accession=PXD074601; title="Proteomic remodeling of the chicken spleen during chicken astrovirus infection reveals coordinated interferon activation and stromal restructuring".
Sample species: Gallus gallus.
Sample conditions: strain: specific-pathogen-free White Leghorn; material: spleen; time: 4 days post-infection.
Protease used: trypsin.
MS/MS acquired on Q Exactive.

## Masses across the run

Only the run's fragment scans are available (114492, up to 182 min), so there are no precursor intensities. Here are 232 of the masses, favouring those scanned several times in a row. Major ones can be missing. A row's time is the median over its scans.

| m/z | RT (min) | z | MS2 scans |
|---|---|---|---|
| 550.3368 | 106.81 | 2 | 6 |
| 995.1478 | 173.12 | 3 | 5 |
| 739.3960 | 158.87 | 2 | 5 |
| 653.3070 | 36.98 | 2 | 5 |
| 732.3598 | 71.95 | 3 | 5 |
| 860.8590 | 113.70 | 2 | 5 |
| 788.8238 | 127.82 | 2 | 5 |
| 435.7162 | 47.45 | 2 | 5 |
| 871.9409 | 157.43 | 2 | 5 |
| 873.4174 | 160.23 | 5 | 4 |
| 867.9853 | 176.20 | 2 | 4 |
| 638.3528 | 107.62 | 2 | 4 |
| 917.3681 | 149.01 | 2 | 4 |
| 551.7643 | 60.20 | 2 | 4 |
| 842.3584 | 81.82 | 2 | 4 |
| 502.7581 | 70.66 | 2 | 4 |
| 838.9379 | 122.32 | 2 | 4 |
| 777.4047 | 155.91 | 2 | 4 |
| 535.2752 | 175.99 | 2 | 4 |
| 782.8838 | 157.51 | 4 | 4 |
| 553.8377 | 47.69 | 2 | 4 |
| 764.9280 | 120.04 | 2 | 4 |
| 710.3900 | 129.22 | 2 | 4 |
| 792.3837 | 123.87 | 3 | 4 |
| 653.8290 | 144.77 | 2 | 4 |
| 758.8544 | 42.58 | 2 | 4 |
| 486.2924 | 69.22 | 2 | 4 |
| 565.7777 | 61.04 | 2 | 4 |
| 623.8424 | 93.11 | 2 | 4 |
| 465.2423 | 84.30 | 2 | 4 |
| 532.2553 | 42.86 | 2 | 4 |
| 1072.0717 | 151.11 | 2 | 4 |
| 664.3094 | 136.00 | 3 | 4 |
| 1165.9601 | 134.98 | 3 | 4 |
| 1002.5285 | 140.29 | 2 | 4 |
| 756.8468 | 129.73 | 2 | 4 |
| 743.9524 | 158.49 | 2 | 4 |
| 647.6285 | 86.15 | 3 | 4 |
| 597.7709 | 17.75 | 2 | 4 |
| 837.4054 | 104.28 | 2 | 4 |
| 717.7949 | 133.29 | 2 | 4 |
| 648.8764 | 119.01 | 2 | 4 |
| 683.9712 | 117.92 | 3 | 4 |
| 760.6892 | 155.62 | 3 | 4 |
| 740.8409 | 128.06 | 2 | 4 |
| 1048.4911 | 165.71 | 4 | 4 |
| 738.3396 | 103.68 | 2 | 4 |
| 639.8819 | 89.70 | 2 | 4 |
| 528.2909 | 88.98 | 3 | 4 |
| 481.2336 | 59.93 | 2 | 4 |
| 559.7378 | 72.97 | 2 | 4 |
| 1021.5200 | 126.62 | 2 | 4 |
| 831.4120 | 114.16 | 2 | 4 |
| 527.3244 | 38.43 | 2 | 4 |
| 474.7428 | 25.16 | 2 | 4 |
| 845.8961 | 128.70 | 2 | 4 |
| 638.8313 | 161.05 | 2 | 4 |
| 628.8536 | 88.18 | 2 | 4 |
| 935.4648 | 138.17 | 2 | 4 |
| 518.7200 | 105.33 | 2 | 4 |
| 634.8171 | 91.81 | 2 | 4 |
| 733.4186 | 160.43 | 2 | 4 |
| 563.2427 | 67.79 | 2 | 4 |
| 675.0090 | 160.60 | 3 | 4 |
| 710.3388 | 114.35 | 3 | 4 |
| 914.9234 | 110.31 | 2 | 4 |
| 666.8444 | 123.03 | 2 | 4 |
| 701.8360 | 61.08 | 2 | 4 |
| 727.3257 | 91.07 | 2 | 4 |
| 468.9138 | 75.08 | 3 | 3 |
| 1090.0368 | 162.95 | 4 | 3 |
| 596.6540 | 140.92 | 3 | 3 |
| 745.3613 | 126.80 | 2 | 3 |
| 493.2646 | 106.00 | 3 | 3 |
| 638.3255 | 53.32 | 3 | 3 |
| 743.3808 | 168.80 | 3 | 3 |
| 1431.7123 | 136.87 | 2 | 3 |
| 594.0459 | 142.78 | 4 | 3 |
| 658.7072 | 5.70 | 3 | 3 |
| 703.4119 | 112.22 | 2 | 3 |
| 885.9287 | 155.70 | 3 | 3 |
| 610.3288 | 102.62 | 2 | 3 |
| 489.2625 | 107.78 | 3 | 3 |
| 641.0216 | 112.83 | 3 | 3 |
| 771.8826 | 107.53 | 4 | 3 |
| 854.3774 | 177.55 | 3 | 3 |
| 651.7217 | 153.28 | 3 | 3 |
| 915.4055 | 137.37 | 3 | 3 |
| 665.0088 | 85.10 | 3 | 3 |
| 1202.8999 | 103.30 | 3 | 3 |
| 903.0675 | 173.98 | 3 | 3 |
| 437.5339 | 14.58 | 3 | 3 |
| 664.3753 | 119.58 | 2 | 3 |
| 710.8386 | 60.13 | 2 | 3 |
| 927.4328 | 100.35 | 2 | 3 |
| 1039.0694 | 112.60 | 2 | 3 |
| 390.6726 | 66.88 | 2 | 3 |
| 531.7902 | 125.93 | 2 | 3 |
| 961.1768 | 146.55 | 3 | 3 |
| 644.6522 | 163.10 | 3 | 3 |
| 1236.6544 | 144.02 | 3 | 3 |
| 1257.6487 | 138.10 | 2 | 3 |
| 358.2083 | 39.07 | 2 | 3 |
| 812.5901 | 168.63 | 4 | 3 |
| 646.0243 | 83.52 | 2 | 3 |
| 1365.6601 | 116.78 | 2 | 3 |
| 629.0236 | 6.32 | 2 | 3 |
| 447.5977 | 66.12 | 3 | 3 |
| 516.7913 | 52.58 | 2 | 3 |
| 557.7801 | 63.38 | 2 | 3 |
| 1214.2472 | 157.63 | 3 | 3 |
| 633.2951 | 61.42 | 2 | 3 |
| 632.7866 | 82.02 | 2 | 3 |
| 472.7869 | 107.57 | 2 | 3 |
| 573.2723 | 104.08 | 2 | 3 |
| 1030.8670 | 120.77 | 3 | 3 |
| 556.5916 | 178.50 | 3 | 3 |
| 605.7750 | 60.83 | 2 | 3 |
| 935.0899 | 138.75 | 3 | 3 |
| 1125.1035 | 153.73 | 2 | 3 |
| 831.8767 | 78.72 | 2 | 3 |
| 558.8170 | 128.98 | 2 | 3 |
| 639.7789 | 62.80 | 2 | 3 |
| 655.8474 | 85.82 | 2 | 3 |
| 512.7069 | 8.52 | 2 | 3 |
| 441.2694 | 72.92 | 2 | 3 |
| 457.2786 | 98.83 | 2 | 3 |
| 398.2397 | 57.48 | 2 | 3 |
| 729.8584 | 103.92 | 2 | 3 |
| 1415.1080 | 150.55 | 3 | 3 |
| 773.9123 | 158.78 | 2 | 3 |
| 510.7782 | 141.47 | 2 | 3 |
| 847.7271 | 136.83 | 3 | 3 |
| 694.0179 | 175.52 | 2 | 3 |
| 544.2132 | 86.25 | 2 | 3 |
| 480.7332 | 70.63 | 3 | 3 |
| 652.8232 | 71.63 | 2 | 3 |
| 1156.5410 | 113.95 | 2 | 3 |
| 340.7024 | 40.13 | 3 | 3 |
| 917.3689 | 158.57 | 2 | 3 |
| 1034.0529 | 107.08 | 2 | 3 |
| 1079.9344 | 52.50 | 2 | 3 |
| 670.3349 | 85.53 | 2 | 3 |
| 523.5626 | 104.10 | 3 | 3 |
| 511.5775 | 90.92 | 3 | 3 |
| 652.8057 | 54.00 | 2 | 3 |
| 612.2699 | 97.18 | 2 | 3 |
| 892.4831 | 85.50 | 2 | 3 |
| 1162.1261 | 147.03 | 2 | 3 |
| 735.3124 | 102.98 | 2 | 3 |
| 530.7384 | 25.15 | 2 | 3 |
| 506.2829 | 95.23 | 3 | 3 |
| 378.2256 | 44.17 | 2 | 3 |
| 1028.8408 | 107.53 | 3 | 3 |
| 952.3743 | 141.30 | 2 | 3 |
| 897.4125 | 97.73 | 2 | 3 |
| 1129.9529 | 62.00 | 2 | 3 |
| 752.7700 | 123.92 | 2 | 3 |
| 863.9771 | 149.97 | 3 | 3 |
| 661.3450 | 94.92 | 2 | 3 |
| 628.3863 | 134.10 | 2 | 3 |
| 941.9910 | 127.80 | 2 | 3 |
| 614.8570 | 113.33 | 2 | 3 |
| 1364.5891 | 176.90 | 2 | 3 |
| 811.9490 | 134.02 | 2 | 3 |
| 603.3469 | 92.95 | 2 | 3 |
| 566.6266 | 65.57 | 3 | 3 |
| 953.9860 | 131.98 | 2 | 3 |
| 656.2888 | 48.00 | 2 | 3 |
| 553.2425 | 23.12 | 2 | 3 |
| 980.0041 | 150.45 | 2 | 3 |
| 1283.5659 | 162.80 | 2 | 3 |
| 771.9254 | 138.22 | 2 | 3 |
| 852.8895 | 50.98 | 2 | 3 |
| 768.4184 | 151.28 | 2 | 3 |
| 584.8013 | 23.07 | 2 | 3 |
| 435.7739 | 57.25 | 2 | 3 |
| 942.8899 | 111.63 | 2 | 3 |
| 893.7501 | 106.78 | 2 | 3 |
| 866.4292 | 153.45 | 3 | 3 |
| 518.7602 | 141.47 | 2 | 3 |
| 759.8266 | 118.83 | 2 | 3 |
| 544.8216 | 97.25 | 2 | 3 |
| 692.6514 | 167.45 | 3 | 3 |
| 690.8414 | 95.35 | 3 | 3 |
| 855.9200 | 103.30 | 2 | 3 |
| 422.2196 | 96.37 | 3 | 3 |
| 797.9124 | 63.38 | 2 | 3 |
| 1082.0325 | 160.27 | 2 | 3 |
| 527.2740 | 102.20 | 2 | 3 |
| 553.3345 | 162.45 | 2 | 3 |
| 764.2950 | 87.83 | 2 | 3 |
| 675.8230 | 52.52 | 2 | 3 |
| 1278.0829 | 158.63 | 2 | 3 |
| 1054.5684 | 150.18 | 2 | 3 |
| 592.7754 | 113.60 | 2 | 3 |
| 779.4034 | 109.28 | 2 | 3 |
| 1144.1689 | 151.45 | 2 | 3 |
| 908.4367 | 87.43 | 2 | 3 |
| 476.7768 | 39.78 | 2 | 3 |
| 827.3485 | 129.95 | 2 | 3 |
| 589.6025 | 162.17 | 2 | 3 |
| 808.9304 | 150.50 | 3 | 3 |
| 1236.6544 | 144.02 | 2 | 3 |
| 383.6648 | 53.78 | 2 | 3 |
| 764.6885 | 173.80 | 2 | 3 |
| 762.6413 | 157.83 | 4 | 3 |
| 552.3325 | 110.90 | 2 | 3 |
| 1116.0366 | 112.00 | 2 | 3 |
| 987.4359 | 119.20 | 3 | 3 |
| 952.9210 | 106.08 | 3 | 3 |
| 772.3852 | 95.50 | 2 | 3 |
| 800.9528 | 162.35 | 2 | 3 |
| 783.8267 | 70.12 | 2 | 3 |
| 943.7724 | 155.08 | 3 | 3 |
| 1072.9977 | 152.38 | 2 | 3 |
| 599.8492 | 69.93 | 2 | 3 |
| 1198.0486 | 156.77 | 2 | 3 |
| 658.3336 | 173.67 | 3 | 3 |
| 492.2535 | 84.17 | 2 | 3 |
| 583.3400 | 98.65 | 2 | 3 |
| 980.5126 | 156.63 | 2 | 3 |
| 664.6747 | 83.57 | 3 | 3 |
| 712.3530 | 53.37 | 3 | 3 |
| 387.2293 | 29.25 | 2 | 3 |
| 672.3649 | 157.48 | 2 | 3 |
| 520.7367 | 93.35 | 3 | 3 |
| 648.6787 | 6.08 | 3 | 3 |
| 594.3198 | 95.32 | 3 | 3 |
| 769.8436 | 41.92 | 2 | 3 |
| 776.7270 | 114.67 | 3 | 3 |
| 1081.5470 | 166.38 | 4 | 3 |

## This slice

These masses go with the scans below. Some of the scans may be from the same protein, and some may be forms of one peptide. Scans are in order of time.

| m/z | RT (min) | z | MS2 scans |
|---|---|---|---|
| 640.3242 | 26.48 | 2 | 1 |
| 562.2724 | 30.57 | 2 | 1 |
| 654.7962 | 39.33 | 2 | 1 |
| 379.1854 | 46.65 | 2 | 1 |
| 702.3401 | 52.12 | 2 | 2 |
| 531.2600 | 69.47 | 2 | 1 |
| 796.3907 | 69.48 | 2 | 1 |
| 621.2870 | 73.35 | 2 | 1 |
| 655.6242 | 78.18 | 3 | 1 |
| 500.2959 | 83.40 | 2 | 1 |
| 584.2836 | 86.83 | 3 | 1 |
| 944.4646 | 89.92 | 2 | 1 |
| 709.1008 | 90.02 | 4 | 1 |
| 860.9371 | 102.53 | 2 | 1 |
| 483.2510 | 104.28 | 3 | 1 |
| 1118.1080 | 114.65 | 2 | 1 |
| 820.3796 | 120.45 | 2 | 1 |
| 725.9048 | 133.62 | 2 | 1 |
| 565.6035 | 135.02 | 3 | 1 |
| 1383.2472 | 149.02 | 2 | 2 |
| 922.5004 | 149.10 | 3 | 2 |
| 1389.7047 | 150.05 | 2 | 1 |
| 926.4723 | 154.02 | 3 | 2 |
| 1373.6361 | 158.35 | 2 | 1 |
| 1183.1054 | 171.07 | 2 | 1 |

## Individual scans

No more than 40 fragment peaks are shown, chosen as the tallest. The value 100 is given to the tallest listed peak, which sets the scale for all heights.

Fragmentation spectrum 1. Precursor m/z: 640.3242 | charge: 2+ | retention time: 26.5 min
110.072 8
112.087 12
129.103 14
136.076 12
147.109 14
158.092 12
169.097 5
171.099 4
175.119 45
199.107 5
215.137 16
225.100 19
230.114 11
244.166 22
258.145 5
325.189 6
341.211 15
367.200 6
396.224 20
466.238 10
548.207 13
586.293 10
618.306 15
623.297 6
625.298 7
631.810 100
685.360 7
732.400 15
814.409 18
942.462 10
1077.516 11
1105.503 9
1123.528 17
Peaks accounted for: 175.119 [y1 +R], 466.238 [y3 +QY], 1123.528 [y9], 586.293 [b5], 685.360 [b6 +V], 814.409 [b7 +E], 942.462 [b8 +Q], 158.092 [y1-NH3], 631.810 [precursor-NH3++], 112.087 [R-NH3 immonium], 136.076 [Y immonium]
Proposed peptide: RTAQEVEQYR
Confidence in the match: confident, 99%
Other candidates: nothing close
Source protein: Probable ATP-dependent RNA helicase DDX5 (DDX5, A0A3S5ZPN3)

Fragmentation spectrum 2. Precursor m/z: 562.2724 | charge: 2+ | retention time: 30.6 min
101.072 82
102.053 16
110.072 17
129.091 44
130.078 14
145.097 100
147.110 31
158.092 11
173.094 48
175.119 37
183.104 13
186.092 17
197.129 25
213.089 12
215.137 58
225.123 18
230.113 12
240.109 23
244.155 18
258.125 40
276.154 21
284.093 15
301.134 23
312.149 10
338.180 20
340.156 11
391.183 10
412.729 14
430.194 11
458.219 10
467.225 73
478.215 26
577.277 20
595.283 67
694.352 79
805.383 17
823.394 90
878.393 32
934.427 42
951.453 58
Peaks accounted for: 175.119 [y1 +R], 338.180 [y2 +Y], 595.283 [y4 +EQ], 694.352 [y5 +V], 823.394 [y6 +E], 951.453 [y7 +Q], 173.094 [b2 +TA], 430.194 [b4 +QE], 158.092 [y1-NH3], 577.277 [y4-H2O], 805.383 [y6-H2O], 934.427 [y7-NH3], 467.225 [y7-H2O++], 145.097 [a2], 101.072 [Q immonium]
Proposed peptide: TAQEVEQYR
Confidence in the match: confident, 99%
Other candidates: nothing close
Source protein: Probable ATP-dependent RNA helicase DDX5 (DDX5, A0A3S5ZPN3)

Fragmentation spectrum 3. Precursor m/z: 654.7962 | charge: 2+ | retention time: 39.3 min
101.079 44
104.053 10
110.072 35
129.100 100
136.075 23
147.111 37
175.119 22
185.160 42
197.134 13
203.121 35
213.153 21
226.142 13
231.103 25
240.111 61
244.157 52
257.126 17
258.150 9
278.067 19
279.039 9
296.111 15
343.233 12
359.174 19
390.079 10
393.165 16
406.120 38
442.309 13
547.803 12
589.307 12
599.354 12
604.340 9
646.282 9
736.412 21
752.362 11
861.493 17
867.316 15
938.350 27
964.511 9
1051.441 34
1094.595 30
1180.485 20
Peaks accounted for: 147.111 [y1 +K], 393.165 [y3 +C(mmts)P], 867.316 [y7], 938.350 [y8 +A], 1051.441 [y9 +L], 1180.485 [y10 +E], 343.233 [a3], 646.282 [precursor-NH3++]
Proposed peptide: KELATDEEC(mmts)PK
Confidence in the match: confident, 99%
Other candidates: nothing close
Source protein: Phosphatidylinositol transfer protein beta isoform (RCJMB04_22n3, Q5ZIY2)

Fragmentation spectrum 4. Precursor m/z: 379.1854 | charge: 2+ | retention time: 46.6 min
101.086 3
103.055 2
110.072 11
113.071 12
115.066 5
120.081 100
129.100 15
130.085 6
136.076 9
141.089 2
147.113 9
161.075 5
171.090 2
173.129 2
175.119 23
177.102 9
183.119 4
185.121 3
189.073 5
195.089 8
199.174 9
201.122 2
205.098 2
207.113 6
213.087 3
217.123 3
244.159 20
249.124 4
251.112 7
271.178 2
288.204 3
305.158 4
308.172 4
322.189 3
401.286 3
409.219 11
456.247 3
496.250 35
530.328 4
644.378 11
Peaks accounted for: 175.119 [y1 +R], 322.189 [y2 +F], 409.219 [y3 +S], 496.250 [y4 +S], 305.158 [y2-NH3], 177.102 [GF-CO internal], 205.098 [GF internal], 120.081 [F immonium]
Proposed peptide: GGFSSFR
Confidence in the match: fairly confident, 95%
Other candidates: nothing close
Source protein: Probable ATP-dependent RNA helicase DDX5 (DDX5, A0A3S5ZPN3)

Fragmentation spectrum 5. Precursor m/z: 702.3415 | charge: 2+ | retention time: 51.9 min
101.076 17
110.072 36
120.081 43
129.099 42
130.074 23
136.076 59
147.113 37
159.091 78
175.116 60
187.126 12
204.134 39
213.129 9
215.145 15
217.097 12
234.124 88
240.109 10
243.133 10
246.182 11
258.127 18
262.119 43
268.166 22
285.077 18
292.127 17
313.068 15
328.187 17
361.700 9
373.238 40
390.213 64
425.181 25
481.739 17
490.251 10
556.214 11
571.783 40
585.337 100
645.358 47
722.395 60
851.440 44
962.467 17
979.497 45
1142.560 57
Peaks accounted for: 585.337 [y5], 722.395 [y6 +H], 361.700 [y6++], 851.440 [y7 +E], 979.497 [y8 +Q], 490.251 [y8++], 1142.560 [y9 +Y], 571.783 [y9++], 262.119 [b2 +NF], 425.181 [b3 +Y], 962.467 [y8-NH3], 481.739 [y8-NH3++], 234.124 [a2], 292.127 [YQ internal], 110.072 [H immonium], 120.081 [F immonium], 136.076 [Y immonium]
Proposed peptide: NFYQEHPDVVR
Confidence in the match: confident, 99%
Other candidates: nothing close
Source protein: Probable ATP-dependent RNA helicase DDX5 (DDX5, A0A3S5ZPN3)

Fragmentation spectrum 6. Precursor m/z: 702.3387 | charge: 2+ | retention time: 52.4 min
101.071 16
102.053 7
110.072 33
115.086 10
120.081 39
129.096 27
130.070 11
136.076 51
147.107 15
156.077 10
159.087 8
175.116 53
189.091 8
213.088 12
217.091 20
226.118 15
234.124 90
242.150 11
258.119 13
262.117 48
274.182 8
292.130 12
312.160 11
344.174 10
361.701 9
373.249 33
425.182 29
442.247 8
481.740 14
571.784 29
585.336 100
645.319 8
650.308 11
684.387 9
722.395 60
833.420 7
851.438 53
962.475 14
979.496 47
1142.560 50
The same precursor as scan 5. Shared peaks include that scan's b3, y5, y6, y6++, y7, y8, y9 and y9++.
Peaks accounted for: 585.336 [y5], 722.395 [y6 +H], 361.701 [y6++], 851.438 [y7 +E], 979.496 [y8 +Q], 1142.560 [y9 +Y], 571.784 [y9++], 645.319 [y10++ +F], 262.117 [b2 +NF], 425.182 [b3 +Y], 833.420 [y7-H2O], 962.475 [y8-NH3], 481.740 [y8-NH3++], 234.124 [a2], 213.088 [PD internal], 292.130 [YQ internal], 101.071 [Q immonium], 110.072 [H immonium], 120.081 [F immonium], 136.076 [Y immonium]
Proposed peptide: NFYQEHPDVVR
Confidence in the match: confident, 99%
Other candidates: nothing close
Source protein: Probable ATP-dependent RNA helicase DDX5 (DDX5, A0A3S5ZPN3)

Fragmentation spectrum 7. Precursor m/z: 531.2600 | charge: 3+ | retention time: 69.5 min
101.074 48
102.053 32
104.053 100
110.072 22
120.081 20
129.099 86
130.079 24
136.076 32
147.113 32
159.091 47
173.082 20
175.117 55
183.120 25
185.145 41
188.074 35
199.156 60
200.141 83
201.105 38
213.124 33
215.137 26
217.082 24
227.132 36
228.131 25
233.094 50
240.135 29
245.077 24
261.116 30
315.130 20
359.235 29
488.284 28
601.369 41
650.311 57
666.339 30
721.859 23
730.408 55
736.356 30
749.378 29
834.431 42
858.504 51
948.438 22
Peaks accounted for: 175.117 [y1 +R], 359.235 [y3 +AL], 488.284 [y4 +E], 601.369 [y5 +L], 730.408 [y6 +E], 858.504 [y7 +K], 666.339 [y11++], 721.859 [y12-H2O++], 233.094 [a2], 102.053 [E immonium], 104.053 [M immonium]
Proposed peptide: MEDETQKELEALR
Confidence in the match: confident, 99%
Other candidates: nothing close
Source protein: Phosphatidylinositol transfer protein beta isoform (RCJMB04_22n3, Q5ZIY2)

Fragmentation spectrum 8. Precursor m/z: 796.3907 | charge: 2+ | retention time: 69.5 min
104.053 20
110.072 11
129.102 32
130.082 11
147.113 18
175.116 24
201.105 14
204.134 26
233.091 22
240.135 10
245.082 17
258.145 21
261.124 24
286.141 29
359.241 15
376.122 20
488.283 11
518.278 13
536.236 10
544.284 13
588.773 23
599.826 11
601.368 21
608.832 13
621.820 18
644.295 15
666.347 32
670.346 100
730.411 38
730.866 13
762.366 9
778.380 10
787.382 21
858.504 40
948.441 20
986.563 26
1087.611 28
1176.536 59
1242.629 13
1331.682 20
The same neutral mass as scan 7, in a different charge state and at about the same time. Shared peaks include scan 7's y3, y4, y5, y6, y7 and y11++.
Peaks accounted for: 359.241 [y3 +ALR], 488.283 [y4 +E], 601.368 [y5 +L], 730.411 [y6 +E], 858.504 [y7 +K], 986.563 [y8 +Q], 1087.611 [y9 +T], 608.832 [y10++ +E], 1331.682 [y11 +D], 666.347 [y11++], 730.866 [y12++ +E], 376.122 [b3 +MED], 599.826 [y10-H2O++], 787.382 [precursor-H2O++], 240.135 [KE-H2O internal], 258.145 [KE internal], 104.053 [M immonium]
Proposed peptide: MEDETQKELEALR
Confidence in the match: fairly confident, 90%
Other candidates: nothing close
Source protein: Phosphatidylinositol transfer protein beta isoform (RCJMB04_22n3, Q5ZIY2)
Likely also present: DGIEPMWEDEKNK, 2+, precursor 795.86. Ions: 147.113 [y1], 286.141 [b3], 762.366 [y6], 948.441 [y7], 1176.536 [y9]

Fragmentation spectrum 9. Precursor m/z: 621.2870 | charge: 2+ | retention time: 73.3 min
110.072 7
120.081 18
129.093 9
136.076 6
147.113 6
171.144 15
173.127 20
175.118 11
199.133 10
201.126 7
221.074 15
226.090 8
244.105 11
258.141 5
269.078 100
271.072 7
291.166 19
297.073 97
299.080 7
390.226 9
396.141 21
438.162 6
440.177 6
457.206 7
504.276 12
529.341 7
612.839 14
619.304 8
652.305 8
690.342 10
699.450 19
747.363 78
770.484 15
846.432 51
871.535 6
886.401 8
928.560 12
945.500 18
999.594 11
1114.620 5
Peaks accounted for: 147.113 [y1 +K], 291.166 [y3 +GS], 504.276 [y5 +NV], 619.304 [y6 +D], 690.342 [y7 +A], 747.363 [y8 +G], 846.432 [y9 +V], 945.500 [y10 +V], 297.073 [b2 +C(mmts)F], 396.141 [b3 +V], 269.078 [a2], 120.081 [F immonium]
Proposed peptide: C(mmts)FVVGADNVGSK
Confidence in the match: confident, 99%
Other candidates: nothing close
Source protein: Large ribosomal subunit protein uL10 (RPLP0, P47826)

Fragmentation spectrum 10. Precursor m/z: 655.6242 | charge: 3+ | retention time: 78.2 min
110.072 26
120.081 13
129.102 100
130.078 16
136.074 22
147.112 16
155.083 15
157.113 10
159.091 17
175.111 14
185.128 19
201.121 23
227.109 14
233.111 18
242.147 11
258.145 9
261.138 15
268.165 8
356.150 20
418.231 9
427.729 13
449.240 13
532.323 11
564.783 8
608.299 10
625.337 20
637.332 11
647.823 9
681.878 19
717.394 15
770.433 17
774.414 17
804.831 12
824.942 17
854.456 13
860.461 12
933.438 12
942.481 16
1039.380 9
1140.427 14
Peaks accounted for: 147.112 [y1 +K], 1039.380 [y8], 1140.427 [y9 +T], 804.831 [y13++], 129.102 [y1-H2O], 258.145 [y2-NH3], 201.121 [a2], 110.072 [H immonium]
Proposed peptide: EVKPEEITC(mmts)SEHC(mmts)LQK
Confidence in the match: fairly confident, 90%
Other candidates: nothing close
Source protein: Mitochondrial import inner membrane translocase subunit Tim9 (TIMM9, Q5ZIR8)

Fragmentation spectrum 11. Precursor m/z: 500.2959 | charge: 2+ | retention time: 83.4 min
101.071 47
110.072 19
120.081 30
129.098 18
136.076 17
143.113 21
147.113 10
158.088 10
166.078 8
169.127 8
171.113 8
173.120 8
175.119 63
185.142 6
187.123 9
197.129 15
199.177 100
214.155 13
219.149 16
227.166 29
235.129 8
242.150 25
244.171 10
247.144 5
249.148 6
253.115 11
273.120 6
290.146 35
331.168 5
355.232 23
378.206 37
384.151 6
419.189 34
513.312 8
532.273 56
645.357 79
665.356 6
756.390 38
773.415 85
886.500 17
Peaks accounted for: 175.119 [y1 +R], 290.146 [y2 +D], 419.189 [y3 +E], 532.273 [y4 +I], 645.357 [y5 +L], 773.415 [y6 +Q], 886.500 [y7 +L], 355.232 [b3 +LLQ], 273.120 [y2-NH3], 756.390 [y6-NH3], 378.206 [y6-H2O++], 214.155 [LQ-CO internal], 242.150 [LQ internal], 101.071 [Q immonium]
Proposed peptide: LLQLIEDR
Confidence in the match: confident, 99%
Other candidates: nothing close
Source protein: Probable ATP-dependent RNA helicase DDX5 (DDX5, A0A3S5ZPN3)

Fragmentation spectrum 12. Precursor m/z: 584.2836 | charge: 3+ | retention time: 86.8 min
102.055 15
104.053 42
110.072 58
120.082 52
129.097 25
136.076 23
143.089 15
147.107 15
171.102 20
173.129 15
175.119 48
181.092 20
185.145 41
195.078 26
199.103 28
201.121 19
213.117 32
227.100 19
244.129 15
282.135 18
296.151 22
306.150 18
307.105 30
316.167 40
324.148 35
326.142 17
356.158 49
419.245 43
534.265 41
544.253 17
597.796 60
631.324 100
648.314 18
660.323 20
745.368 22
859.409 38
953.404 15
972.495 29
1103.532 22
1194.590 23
Peaks accounted for: 175.119 [y1 +R], 419.245 [y3 +IM], 631.324 [y5 +PD], 316.167 [y5++], 745.368 [y6 +N], 859.409 [y7 +N], 972.495 [y8 +L], 1103.532 [y9 +M], 648.314 [b6], 195.078 [b2-NH3], 534.265 [PEIGH internal], 102.055 [E immonium], 104.053 [M immonium], 110.072 [H immonium]
Proposed peptide: NPEIGHMLNNPDIMR
Confidence in the match: confident, 99%
Other candidates: nothing close
Source protein: Ubiquilin 1 (UBQLN1, E1C477)

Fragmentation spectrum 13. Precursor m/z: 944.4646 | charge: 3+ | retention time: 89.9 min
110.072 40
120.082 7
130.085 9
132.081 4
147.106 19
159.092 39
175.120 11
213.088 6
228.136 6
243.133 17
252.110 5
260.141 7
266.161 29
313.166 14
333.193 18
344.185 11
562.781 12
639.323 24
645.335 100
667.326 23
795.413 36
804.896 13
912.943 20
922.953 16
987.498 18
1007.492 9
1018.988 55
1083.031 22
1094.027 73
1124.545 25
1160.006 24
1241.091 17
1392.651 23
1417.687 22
Peaks accounted for: 333.193 [y2 +WK], 645.335 [y5 +PNT], 987.498 [y8 +NLD], 1124.545 [y9 +H], 562.781 [y9++], 912.943 [y16++], 1018.988 [y18++ +PD], 1083.031 [y19++ +K], 243.133 [b2 +IE], 344.185 [b3 +T], 667.326 [b5 +WH], 795.413 [b6 +K], 1007.492 [b8 +PD], 804.896 [b14++], 922.953 [b16++ +VH], 1094.027 [b19++ +NLD], 130.085 [y1-NH3], 1241.091 [b22-H2O++], 639.323 [a5], 213.088 [PD internal], 228.136 [NL internal], 252.110 [HN internal], 266.161 [HK internal], 110.072 [H immonium], 159.092 [W immonium]
Proposed peptide: IETWHKPDLGTSENVHNLDPNTWK
Confidence in the match: fairly confident, 90%
Other candidates: nothing close
Source protein: Phosphatidylinositol transfer protein beta isoform (RCJMB04_22n3, Q5ZIY2)

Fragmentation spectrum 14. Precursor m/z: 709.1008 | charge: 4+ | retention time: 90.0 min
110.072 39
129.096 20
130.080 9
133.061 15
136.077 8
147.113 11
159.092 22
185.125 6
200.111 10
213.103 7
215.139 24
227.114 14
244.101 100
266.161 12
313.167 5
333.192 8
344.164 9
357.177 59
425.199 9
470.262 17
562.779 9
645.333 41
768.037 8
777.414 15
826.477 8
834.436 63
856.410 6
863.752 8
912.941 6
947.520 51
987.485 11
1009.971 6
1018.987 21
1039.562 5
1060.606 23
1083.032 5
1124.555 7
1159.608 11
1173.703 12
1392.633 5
Peaks accounted for: 147.113 [y1 +K], 333.192 [y2 +W], 645.333 [y5 +PNT], 987.485 [y8 +NLD], 1124.555 [y9 +H], 562.779 [y9++], 856.410 [y15++], 912.941 [y16++ +L], 1018.987 [y18++ +PD], 1083.032 [y19++ +K], 768.037 [y20+++ +H], 863.752 [y22+++ +TW], 1009.971 [y18-H2O++], 777.414 [b6-H2O], 1159.608 [b10-H2O], 215.139 [a2], 110.072 [H immonium], 159.092 [W immonium]
Proposed peptide: IETWHKPDLGTSENVHNLDPNTWK via the M+2 peak
Confidence in the match: fairly confident, 90%
Other candidates: nothing close
Source protein: Phosphatidylinositol transfer protein beta isoform (RCJMB04_22n3, Q5ZIY2)

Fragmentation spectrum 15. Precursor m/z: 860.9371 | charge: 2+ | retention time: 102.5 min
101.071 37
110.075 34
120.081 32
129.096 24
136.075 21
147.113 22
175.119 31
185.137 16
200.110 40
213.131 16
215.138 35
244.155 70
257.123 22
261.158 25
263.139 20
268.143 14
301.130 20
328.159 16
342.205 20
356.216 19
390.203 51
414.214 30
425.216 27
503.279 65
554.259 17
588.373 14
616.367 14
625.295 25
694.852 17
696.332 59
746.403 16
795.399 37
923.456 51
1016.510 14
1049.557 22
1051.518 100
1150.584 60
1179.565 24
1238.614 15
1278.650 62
Peaks accounted for: 175.119 [y1 +R], 425.216 [y3 +YS], 554.259 [y4 +E], 625.295 [y5 +A], 696.332 [y6 +A], 795.399 [y7 +V], 923.456 [y8 +Q], 1051.518 [y9 +Q], 1150.584 [y10 +V], 1278.650 [y11 +Q], 694.852 [y12-H2O++], 215.138 [a2], 257.123 [QQ internal], 328.159 [AQQ internal], 101.071 [Q immonium], 136.075 [Y immonium]
Proposed peptide: ELAQQVQQVAAEYSR via the M+1 peak
Confidence in the match: confident, 99%
Other candidates: nothing close
Source protein: Probable ATP-dependent RNA helicase DDX5 (DDX5, A0A3S5ZPN3)

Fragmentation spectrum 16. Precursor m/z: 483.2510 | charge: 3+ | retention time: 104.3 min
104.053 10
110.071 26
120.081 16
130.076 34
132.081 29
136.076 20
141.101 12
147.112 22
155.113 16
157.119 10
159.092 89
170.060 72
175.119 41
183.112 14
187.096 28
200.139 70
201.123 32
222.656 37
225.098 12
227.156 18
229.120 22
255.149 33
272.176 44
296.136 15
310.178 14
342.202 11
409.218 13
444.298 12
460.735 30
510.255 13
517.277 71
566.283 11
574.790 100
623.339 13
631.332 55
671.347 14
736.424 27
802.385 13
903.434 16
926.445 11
Peaks accounted for: 175.119 [y1 +R], 222.656 [y3++ +IR], 460.735 [y7++], 517.277 [y8++ +L], 574.790 [y9++ +D], 631.332 [y10++ +I], 671.347 [y5-NH3], 802.385 [y6-NH3], 903.434 [y7-NH3], 566.283 [y9-NH3++], 272.176 [a2], 201.123 [ID-CO internal], 229.120 [ID internal], 342.202 [IDL internal], 104.053 [M immonium], 159.092 [W immonium]
Proposed peptide: WIDLTMEDIRR
Confidence in the match: confident, 98%
Other candidates: nothing close
Source protein: Phosphatidylinositol transfer protein beta isoform (RCJMB04_22n3, Q5ZIY2)

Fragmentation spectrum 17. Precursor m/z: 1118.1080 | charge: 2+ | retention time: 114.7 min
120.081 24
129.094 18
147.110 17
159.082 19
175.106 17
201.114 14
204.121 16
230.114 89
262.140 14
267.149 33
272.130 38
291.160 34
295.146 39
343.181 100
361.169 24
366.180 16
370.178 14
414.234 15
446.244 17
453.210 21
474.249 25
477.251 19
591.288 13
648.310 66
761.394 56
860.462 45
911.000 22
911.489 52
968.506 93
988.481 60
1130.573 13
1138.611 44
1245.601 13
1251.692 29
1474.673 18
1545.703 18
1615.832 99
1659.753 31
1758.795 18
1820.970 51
Peaks accounted for: no ion series assigned
Proposed peptide: none found

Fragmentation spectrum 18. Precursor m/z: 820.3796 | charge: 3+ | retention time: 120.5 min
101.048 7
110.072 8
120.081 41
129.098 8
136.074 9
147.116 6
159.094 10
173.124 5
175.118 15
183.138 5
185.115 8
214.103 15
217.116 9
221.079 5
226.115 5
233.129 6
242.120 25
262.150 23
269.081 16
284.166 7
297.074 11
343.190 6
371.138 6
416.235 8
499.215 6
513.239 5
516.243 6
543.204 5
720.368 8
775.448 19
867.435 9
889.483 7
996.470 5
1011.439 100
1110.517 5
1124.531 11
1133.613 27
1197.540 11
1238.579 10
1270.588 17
Peaks accounted for: no ion series assigned
Proposed peptide: unidentified

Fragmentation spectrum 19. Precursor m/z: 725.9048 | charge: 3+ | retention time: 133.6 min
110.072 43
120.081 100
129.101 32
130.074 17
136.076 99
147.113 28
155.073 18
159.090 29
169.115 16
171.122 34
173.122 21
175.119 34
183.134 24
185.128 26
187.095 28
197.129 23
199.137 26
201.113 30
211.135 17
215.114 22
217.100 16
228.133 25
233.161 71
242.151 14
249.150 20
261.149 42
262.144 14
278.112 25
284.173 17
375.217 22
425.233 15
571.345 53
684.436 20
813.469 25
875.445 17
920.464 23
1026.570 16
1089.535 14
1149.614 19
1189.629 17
Peaks accounted for: no ion series assigned
Proposed peptide: unassigned

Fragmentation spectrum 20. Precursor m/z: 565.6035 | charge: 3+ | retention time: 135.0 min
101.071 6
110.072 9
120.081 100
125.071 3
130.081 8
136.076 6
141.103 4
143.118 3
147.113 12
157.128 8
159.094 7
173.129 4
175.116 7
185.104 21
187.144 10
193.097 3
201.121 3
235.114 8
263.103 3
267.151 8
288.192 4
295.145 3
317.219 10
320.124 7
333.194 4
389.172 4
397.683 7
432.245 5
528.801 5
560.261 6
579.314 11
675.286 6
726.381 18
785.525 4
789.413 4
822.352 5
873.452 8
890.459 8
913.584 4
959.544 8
Peaks accounted for: 147.113 [y1 +K], 317.219 [y3 +GI], 432.245 [y4 +D], 579.314 [y5 +F], 726.381 [y6 +F], 873.452 [y7 +F], 675.286 [b6], 822.352 [b7 +F], 263.103 [FD internal], 267.151 [FF-CO internal], 295.145 [FF internal], 320.124 [FDG internal], 560.261 [PPHNN internal], 110.072 [H immonium], 120.081 [F immonium]
Proposed peptide: DPPHNNFFFFDGIK
Confidence in the match: confident, 99%
Other candidates: nothing close
Source protein: SUMO-activating enzyme subunit 1 (CCDC9, A0A8V0Y7K7)

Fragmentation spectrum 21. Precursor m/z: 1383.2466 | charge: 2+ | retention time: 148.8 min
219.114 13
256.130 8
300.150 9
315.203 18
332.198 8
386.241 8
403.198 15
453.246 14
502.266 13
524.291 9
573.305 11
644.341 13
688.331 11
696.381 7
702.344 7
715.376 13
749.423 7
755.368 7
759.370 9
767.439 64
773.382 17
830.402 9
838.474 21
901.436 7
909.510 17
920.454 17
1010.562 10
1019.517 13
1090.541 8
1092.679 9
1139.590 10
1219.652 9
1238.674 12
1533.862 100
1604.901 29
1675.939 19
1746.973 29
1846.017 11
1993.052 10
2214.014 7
Peaks accounted for: 315.203 [y3 +PAK], 386.241 [y4 +A], 767.439 [y9], 838.474 [y10 +A], 909.510 [y11 +A], 1010.562 [y12 +T], 1238.674 [y14 +VE], 1533.862 [y17 +PVV], 1604.901 [y18 +A], 1675.939 [y19 +A], 1746.973 [y20 +A], 219.114 [b2 +AF], 332.198 [b3 +L], 702.344 [b7], 773.382 [b8 +A], 920.454 [b9 +F], 1019.517 [b10 +V], 755.368 [b8-H2O], 256.130 [PSA internal], 403.198 [PSAF internal], 453.246 [PAAAAA internal], 502.266 [PSAFV internal], 573.305 [PSAFVA internal]
Proposed peptide: AFLADPSAFVAAAPVVVETAAPAAAAAPAK
Confidence in the match: confident, 99%
Other candidates: nothing close
Source protein: Large ribosomal subunit protein uL10 (RPLP0, P47826)

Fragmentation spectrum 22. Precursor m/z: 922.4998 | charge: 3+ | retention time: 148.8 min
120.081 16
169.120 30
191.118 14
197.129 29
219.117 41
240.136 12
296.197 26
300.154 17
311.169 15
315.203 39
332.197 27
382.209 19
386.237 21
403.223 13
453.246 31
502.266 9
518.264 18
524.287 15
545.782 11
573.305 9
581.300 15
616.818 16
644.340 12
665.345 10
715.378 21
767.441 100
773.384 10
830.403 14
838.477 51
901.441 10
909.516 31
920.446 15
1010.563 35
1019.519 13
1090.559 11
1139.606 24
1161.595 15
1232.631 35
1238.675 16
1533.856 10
The same neutral mass as scan 21, at another charge and at about the same time. The peaks in common include that scan's y3, y4, y9, y10, y11, y12, y14 and y17.
Peaks accounted for: 315.203 [y3 +PAK], 386.237 [y4 +A], 767.441 [y9], 838.477 [y10 +A], 909.516 [y11 +A], 1010.563 [y12 +T], 1139.606 [y13 +E], 1238.675 [y14 +V], 1533.856 [y17 +PVV], 332.197 [b3 +AFL], 518.264 [b5 +AD], 773.384 [b8 +PSA], 920.446 [b9 +F], 1019.519 [b10 +V], 1090.559 [b11 +A], 1161.595 [b12 +A], 1232.631 [b13 +A], 191.118 [a2], 197.129 [PV internal], 240.136 [AAP internal], 296.197 [PVV internal], 300.154 [LAD internal], 311.169 [AAAP internal], 382.209 [PAAAA internal], 453.246 [PAAAAA internal], 502.266 [PSAFV internal], 573.305 [PSAFVA internal], 120.081 [F immonium]
Proposed peptide: AFLADPSAFVAAAPVVVETAAPAAAAAPAK
Confidence in the match: confident, 99%
Other candidates: nothing close
Source protein: Large ribosomal subunit protein uL10 (RPLP0, P47826)

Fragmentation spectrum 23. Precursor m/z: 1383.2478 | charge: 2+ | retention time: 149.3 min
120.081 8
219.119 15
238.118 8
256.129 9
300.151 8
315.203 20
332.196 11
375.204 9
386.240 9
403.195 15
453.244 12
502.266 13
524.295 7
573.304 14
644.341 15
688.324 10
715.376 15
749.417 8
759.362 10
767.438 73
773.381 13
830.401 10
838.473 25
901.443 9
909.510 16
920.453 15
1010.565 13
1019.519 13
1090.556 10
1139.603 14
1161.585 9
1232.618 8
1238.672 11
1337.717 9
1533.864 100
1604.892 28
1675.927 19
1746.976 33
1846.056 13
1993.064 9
Same precursor as scan 21. Shared peaks include that scan's y10, y11, y12, y14, y17, y18, y19 and y20.
Peaks accounted for: 315.203 [y3 +PAK], 386.240 [y4 +A], 767.438 [y9], 838.473 [y10 +A], 909.510 [y11 +A], 1010.565 [y12 +T], 1139.603 [y13 +E], 1238.672 [y14 +V], 1337.717 [y15 +V], 1533.864 [y17 +PV], 1604.892 [y18 +A], 1675.927 [y19 +A], 1746.976 [y20 +A], 1846.056 [y21 +V], 332.196 [b3 +AFL], 773.381 [b8], 920.453 [b9 +F], 1019.519 [b10 +V], 1090.556 [b11 +A], 1161.585 [b12 +A], 1232.618 [b13 +A], 238.118 [PSA-H2O internal], 256.129 [PSA internal], 403.195 [PSAF internal], 453.244 [PAAAAA internal], 502.266 [PSAFV internal], 573.304 [PSAFVA internal], 120.081 [F immonium]
Proposed peptide: AFLADPSAFVAAAPVVVETAAPAAAAAPAK
Confidence in the match: confident, 99%
Other candidates: nothing close
Source protein: Large ribosomal subunit protein uL10 (RPLP0, P47826)

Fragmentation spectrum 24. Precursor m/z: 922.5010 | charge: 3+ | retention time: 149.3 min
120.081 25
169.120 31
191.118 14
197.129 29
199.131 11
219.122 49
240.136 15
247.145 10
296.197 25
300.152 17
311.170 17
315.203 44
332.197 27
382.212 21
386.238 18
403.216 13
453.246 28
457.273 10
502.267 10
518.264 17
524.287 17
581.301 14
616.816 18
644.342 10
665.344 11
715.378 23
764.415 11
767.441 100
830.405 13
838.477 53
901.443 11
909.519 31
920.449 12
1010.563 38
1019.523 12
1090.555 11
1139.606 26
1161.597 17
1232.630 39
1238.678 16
The same neutral mass as scan 23, at another charge and at about the same time. Recurring here: that scan's y3, y4, y9, y10, y11, y12, y13 and y14.
Peaks accounted for: 315.203 [y3 +PAK], 386.238 [y4 +A], 457.273 [y5 +A], 767.441 [y9], 838.477 [y10 +A], 909.519 [y11 +A], 1010.563 [y12 +T], 1139.606 [y13 +E], 1238.678 [y14 +V], 332.197 [b3 +AFL], 518.264 [b5 +AD], 920.449 [b9], 1019.523 [b10 +V], 1090.555 [b11 +A], 1161.597 [b12 +A], 1232.630 [b13 +A], 191.118 [a2], 197.129 [PV internal], 240.136 [AAP internal], 247.145 [FV internal], 296.197 [PVV internal], 311.170 [AAAP internal], 382.212 [PAAAA internal], 453.246 [PAAAAA internal], 502.267 [PSAFV internal], 120.081 [F immonium]
Proposed peptide: AFLADPSAFVAAAPVVVETAAPAAAAAPAK
Confidence in the match: confident, 99%
Other candidates: nothing close
Source protein: Large ribosomal subunit protein uL10 (RPLP0, P47826)

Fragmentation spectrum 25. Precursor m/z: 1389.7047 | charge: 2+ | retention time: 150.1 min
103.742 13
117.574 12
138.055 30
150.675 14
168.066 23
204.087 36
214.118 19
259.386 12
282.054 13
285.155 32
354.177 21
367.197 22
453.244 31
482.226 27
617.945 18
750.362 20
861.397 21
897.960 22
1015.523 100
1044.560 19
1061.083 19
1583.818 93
Peaks accounted for: 367.197 [y3 +GYK], 482.226 [y4 +N(deam)], 1015.523 [y9], 214.118 [b2 +NV], 285.155 [b3 +A], 861.397 [b8], 354.177 [b4-H2O], 453.244 [b5-H2O]
Proposed peptide: NVASVC(mmts)LQIGYPTIASVPHSIVN(deam)GYK via the M+1 peak
Confidence in the match: fairly confident, 85%
Other candidates: nothing close
Source protein: Large ribosomal subunit protein uL10 (RPLP0, P47826)

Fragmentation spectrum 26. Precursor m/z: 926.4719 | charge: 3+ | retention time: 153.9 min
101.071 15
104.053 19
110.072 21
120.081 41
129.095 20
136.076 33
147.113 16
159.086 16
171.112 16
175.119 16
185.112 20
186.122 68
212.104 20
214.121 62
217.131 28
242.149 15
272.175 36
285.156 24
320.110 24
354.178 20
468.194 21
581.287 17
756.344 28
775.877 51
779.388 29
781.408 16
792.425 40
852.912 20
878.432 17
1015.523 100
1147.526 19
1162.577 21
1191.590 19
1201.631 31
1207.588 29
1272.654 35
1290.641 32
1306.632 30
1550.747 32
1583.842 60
Peaks accounted for: 147.113 [y1 +K], 581.287 [y5], 781.408 [y7 +SI], 1015.523 [y9 +PH], 1201.631 [y11 +SV], 1272.654 [y12 +A], 1583.842 [y15 +PTI], 792.425 [y15++], 214.121 [b2 +NV], 285.156 [b3 +A], 354.178 [b4-H2O], 186.122 [a2], 171.112 [VA internal], 242.149 [LQ internal], 101.071 [Q immonium], 110.072 [H immonium], 136.076 [Y immonium]
Proposed peptide: NVASVC(mmts)LQIGYPTIASVPHSIVN(deam)GYK
Confidence in the match: fairly confident, 85%
Other candidates: nothing close
Source protein: Large ribosomal subunit protein uL10 (RPLP0, P47826)

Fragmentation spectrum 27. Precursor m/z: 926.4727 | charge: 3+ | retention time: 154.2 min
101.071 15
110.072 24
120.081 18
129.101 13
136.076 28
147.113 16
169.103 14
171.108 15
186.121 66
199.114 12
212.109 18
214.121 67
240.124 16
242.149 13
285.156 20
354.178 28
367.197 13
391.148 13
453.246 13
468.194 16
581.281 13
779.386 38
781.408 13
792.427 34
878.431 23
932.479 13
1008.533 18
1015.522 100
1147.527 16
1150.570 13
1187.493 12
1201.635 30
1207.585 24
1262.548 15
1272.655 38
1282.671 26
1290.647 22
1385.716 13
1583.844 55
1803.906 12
Same precursor as scan 26 and at about the same time. Recurring here: scan 26's b3, y1, y7, y9, y11, y12, y15 and y15++.
Peaks accounted for: 147.113 [y1 +K], 367.197 [y3 +GY], 781.408 [y7], 1015.522 [y9 +PH], 1201.635 [y11 +SV], 1272.655 [y12 +A], 1583.844 [y15 +PTI], 792.427 [y15++], 214.121 [b2 +NV], 285.156 [b3 +A], 129.101 [y1-H2O], 354.178 [b4-H2O], 453.246 [b5-H2O], 186.121 [a2], 242.149 [LQ internal], 391.148 [C(mmts)LQ internal], 101.071 [Q immonium], 110.072 [H immonium], 136.076 [Y immonium]
Proposed peptide: NVASVC(mmts)LQIGYPTIASVPHSIVN(deam)GYK
Confidence in the match: fairly confident, 85%
Other candidates: nothing close
Source protein: Large ribosomal subunit protein uL10 (RPLP0, P47826)

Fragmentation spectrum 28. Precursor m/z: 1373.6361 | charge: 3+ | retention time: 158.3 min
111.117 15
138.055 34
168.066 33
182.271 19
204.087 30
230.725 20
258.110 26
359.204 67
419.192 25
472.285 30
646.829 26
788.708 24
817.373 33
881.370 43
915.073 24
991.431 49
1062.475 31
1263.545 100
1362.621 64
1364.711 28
Peaks accounted for: 359.204 [y3 +PSR], 817.373 [y8], 991.431 [y10 +SS], 1062.475 [y11 +A], 1263.545 [y13 +SN], 1362.621 [y14 +V], 881.370 [b7]
Proposed peptide: MYTDIQEPMLNAAQEQFGGNPFASLVSNASSGGESQPSR via the M+3 peak
Confidence in the match: tentative, 55%
Other candidates: nothing close
Source protein: Ubiquilin 1 (UBQLN1, E1C477), if the peptide is right

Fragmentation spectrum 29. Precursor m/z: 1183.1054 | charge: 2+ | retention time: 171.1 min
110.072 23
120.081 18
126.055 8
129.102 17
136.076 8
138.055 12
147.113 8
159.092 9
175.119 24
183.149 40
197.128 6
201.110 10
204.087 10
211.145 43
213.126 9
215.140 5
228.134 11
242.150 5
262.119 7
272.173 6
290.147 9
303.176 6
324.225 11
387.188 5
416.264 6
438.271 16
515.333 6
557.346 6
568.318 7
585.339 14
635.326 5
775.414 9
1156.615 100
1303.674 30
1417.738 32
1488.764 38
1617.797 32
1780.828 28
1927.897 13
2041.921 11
Peaks accounted for: 175.119 [y1 +R], 303.176 [y2 +Q], 416.264 [y3 +I], 515.333 [y4 +V], 775.414 [y6 +ME], 1156.615 [y10], 1303.674 [y11 +F], 1417.738 [y12 +N], 1488.764 [y13 +A], 1617.797 [y14 +E], 211.145 [b2 +PI], 324.225 [b3 +I], 438.271 [b4 +N], 585.339 [b5 +F], 568.318 [b5-NH3], 183.149 [a2], 557.346 [a5], 228.134 [IN internal], 242.150 [IQ internal], 262.119 [NF internal], 120.081 [F immonium], 136.076 [Y immonium]
Proposed peptide: PIINFYEANFPANVMEVIQR
Confidence in the match: confident, 99%
Other candidates: nothing close
Source protein: Probable ATP-dependent RNA helicase DDX5 (DDX5, A0A3S5ZPN3)

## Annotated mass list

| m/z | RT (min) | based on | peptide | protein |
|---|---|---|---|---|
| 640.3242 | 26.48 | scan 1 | RTAQEVEQYR | DDX5 |
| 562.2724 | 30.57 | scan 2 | TAQEVEQYR | DDX5 |
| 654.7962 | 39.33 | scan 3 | KELATDEEC(mmts)PK | Phosphatidylinositol transfer protein beta isoform (Q5ZIY2) |
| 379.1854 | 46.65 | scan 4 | GGFSSFR | DDX5 |
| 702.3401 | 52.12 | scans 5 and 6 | NFYQEHPDVVR | DDX5 |
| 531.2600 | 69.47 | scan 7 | MEDETQKELEALR | Phosphatidylinositol transfer protein beta isoform (Q5ZIY2) |
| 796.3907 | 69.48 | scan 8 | MEDETQKELEALR | Phosphatidylinositol transfer protein beta isoform (Q5ZIY2) |
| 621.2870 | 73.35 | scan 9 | C(mmts)FVVGADNVGSK | RPLP0 |
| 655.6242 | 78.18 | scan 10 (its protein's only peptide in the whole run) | EVKPEEITC(mmts)SEHC(mmts)LQK | TIMM9 (rests on one peptide) |
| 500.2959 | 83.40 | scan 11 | LLQLIEDR | DDX5 |
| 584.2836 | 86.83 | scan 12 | NPEIGHMLNNPDIMR | UBQLN1 |
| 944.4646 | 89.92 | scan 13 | IETWHKPDLGTSENVHNLDPNTWK | Phosphatidylinositol transfer protein beta isoform (Q5ZIY2) |
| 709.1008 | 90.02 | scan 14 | IETWHKPDLGTSENVHNLDPNTWK via the M+2 peak | Phosphatidylinositol transfer protein beta isoform (Q5ZIY2) |
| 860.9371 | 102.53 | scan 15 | ELAQQVQQVAAEYSR via the M+1 peak | DDX5 |
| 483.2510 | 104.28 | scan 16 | WIDLTMEDIRR | Phosphatidylinositol transfer protein beta isoform (Q5ZIY2) |
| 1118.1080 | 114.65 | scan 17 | not assigned | - |
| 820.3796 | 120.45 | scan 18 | not assigned | - |
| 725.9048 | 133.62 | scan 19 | not assigned | - |
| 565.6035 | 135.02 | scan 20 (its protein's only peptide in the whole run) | DPPHNNFFFFDGIK | CCDC9 (rests on one peptide) |
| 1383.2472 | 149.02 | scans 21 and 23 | AFLADPSAFVAAAPVVVETAAPAAAAAPAK | RPLP0 |
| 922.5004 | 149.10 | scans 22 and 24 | AFLADPSAFVAAAPVVVETAAPAAAAAPAK | RPLP0 |
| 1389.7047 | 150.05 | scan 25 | NVASVC(mmts)LQIGYPTIASVPHSIVN(deam)GYK via the M+1 peak | RPLP0 |
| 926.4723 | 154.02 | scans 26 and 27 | NVASVC(mmts)LQIGYPTIASVPHSIVN(deam)GYK | RPLP0 |
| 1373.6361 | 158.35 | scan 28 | MYTDIQEPMLNAAQEQFGGNPFASLVSNASSGGESQPSR via the M+3 peak (uncertain) | UBQLN1, if the peptide is right |
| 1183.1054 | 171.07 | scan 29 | PIINFYEANFPANVMEVIQR | DDX5 |

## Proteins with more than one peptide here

- Scans 1, 2, 4, 5, 6, 11, 15 and 29: 7 peptides of Probable ATP-dependent RNA helicase DDX5 (DDX5, A0A3S5ZPN3). These scans cover residues 53-73, 88-107, 174-188, 467-474 and 493-499 of its 603 residues.
- Scans 3, 7, 8, 13, 14 and 16: 4 peptides of Phosphatidylinositol transfer protein beta isoform (RCJMB04_22n3, Q5ZIY2). These scans cover residues 111-134, 179-189 and 235-258 of its 272 residues.
- Scans 9, 21, 22, 23, 24, 25, 26 and 27: 3 peptides of Large ribosomal subunit protein uL10 (RPLP0, P47826). These scans cover residues 27-38, 221-246 and 267-296 of its 316 residues.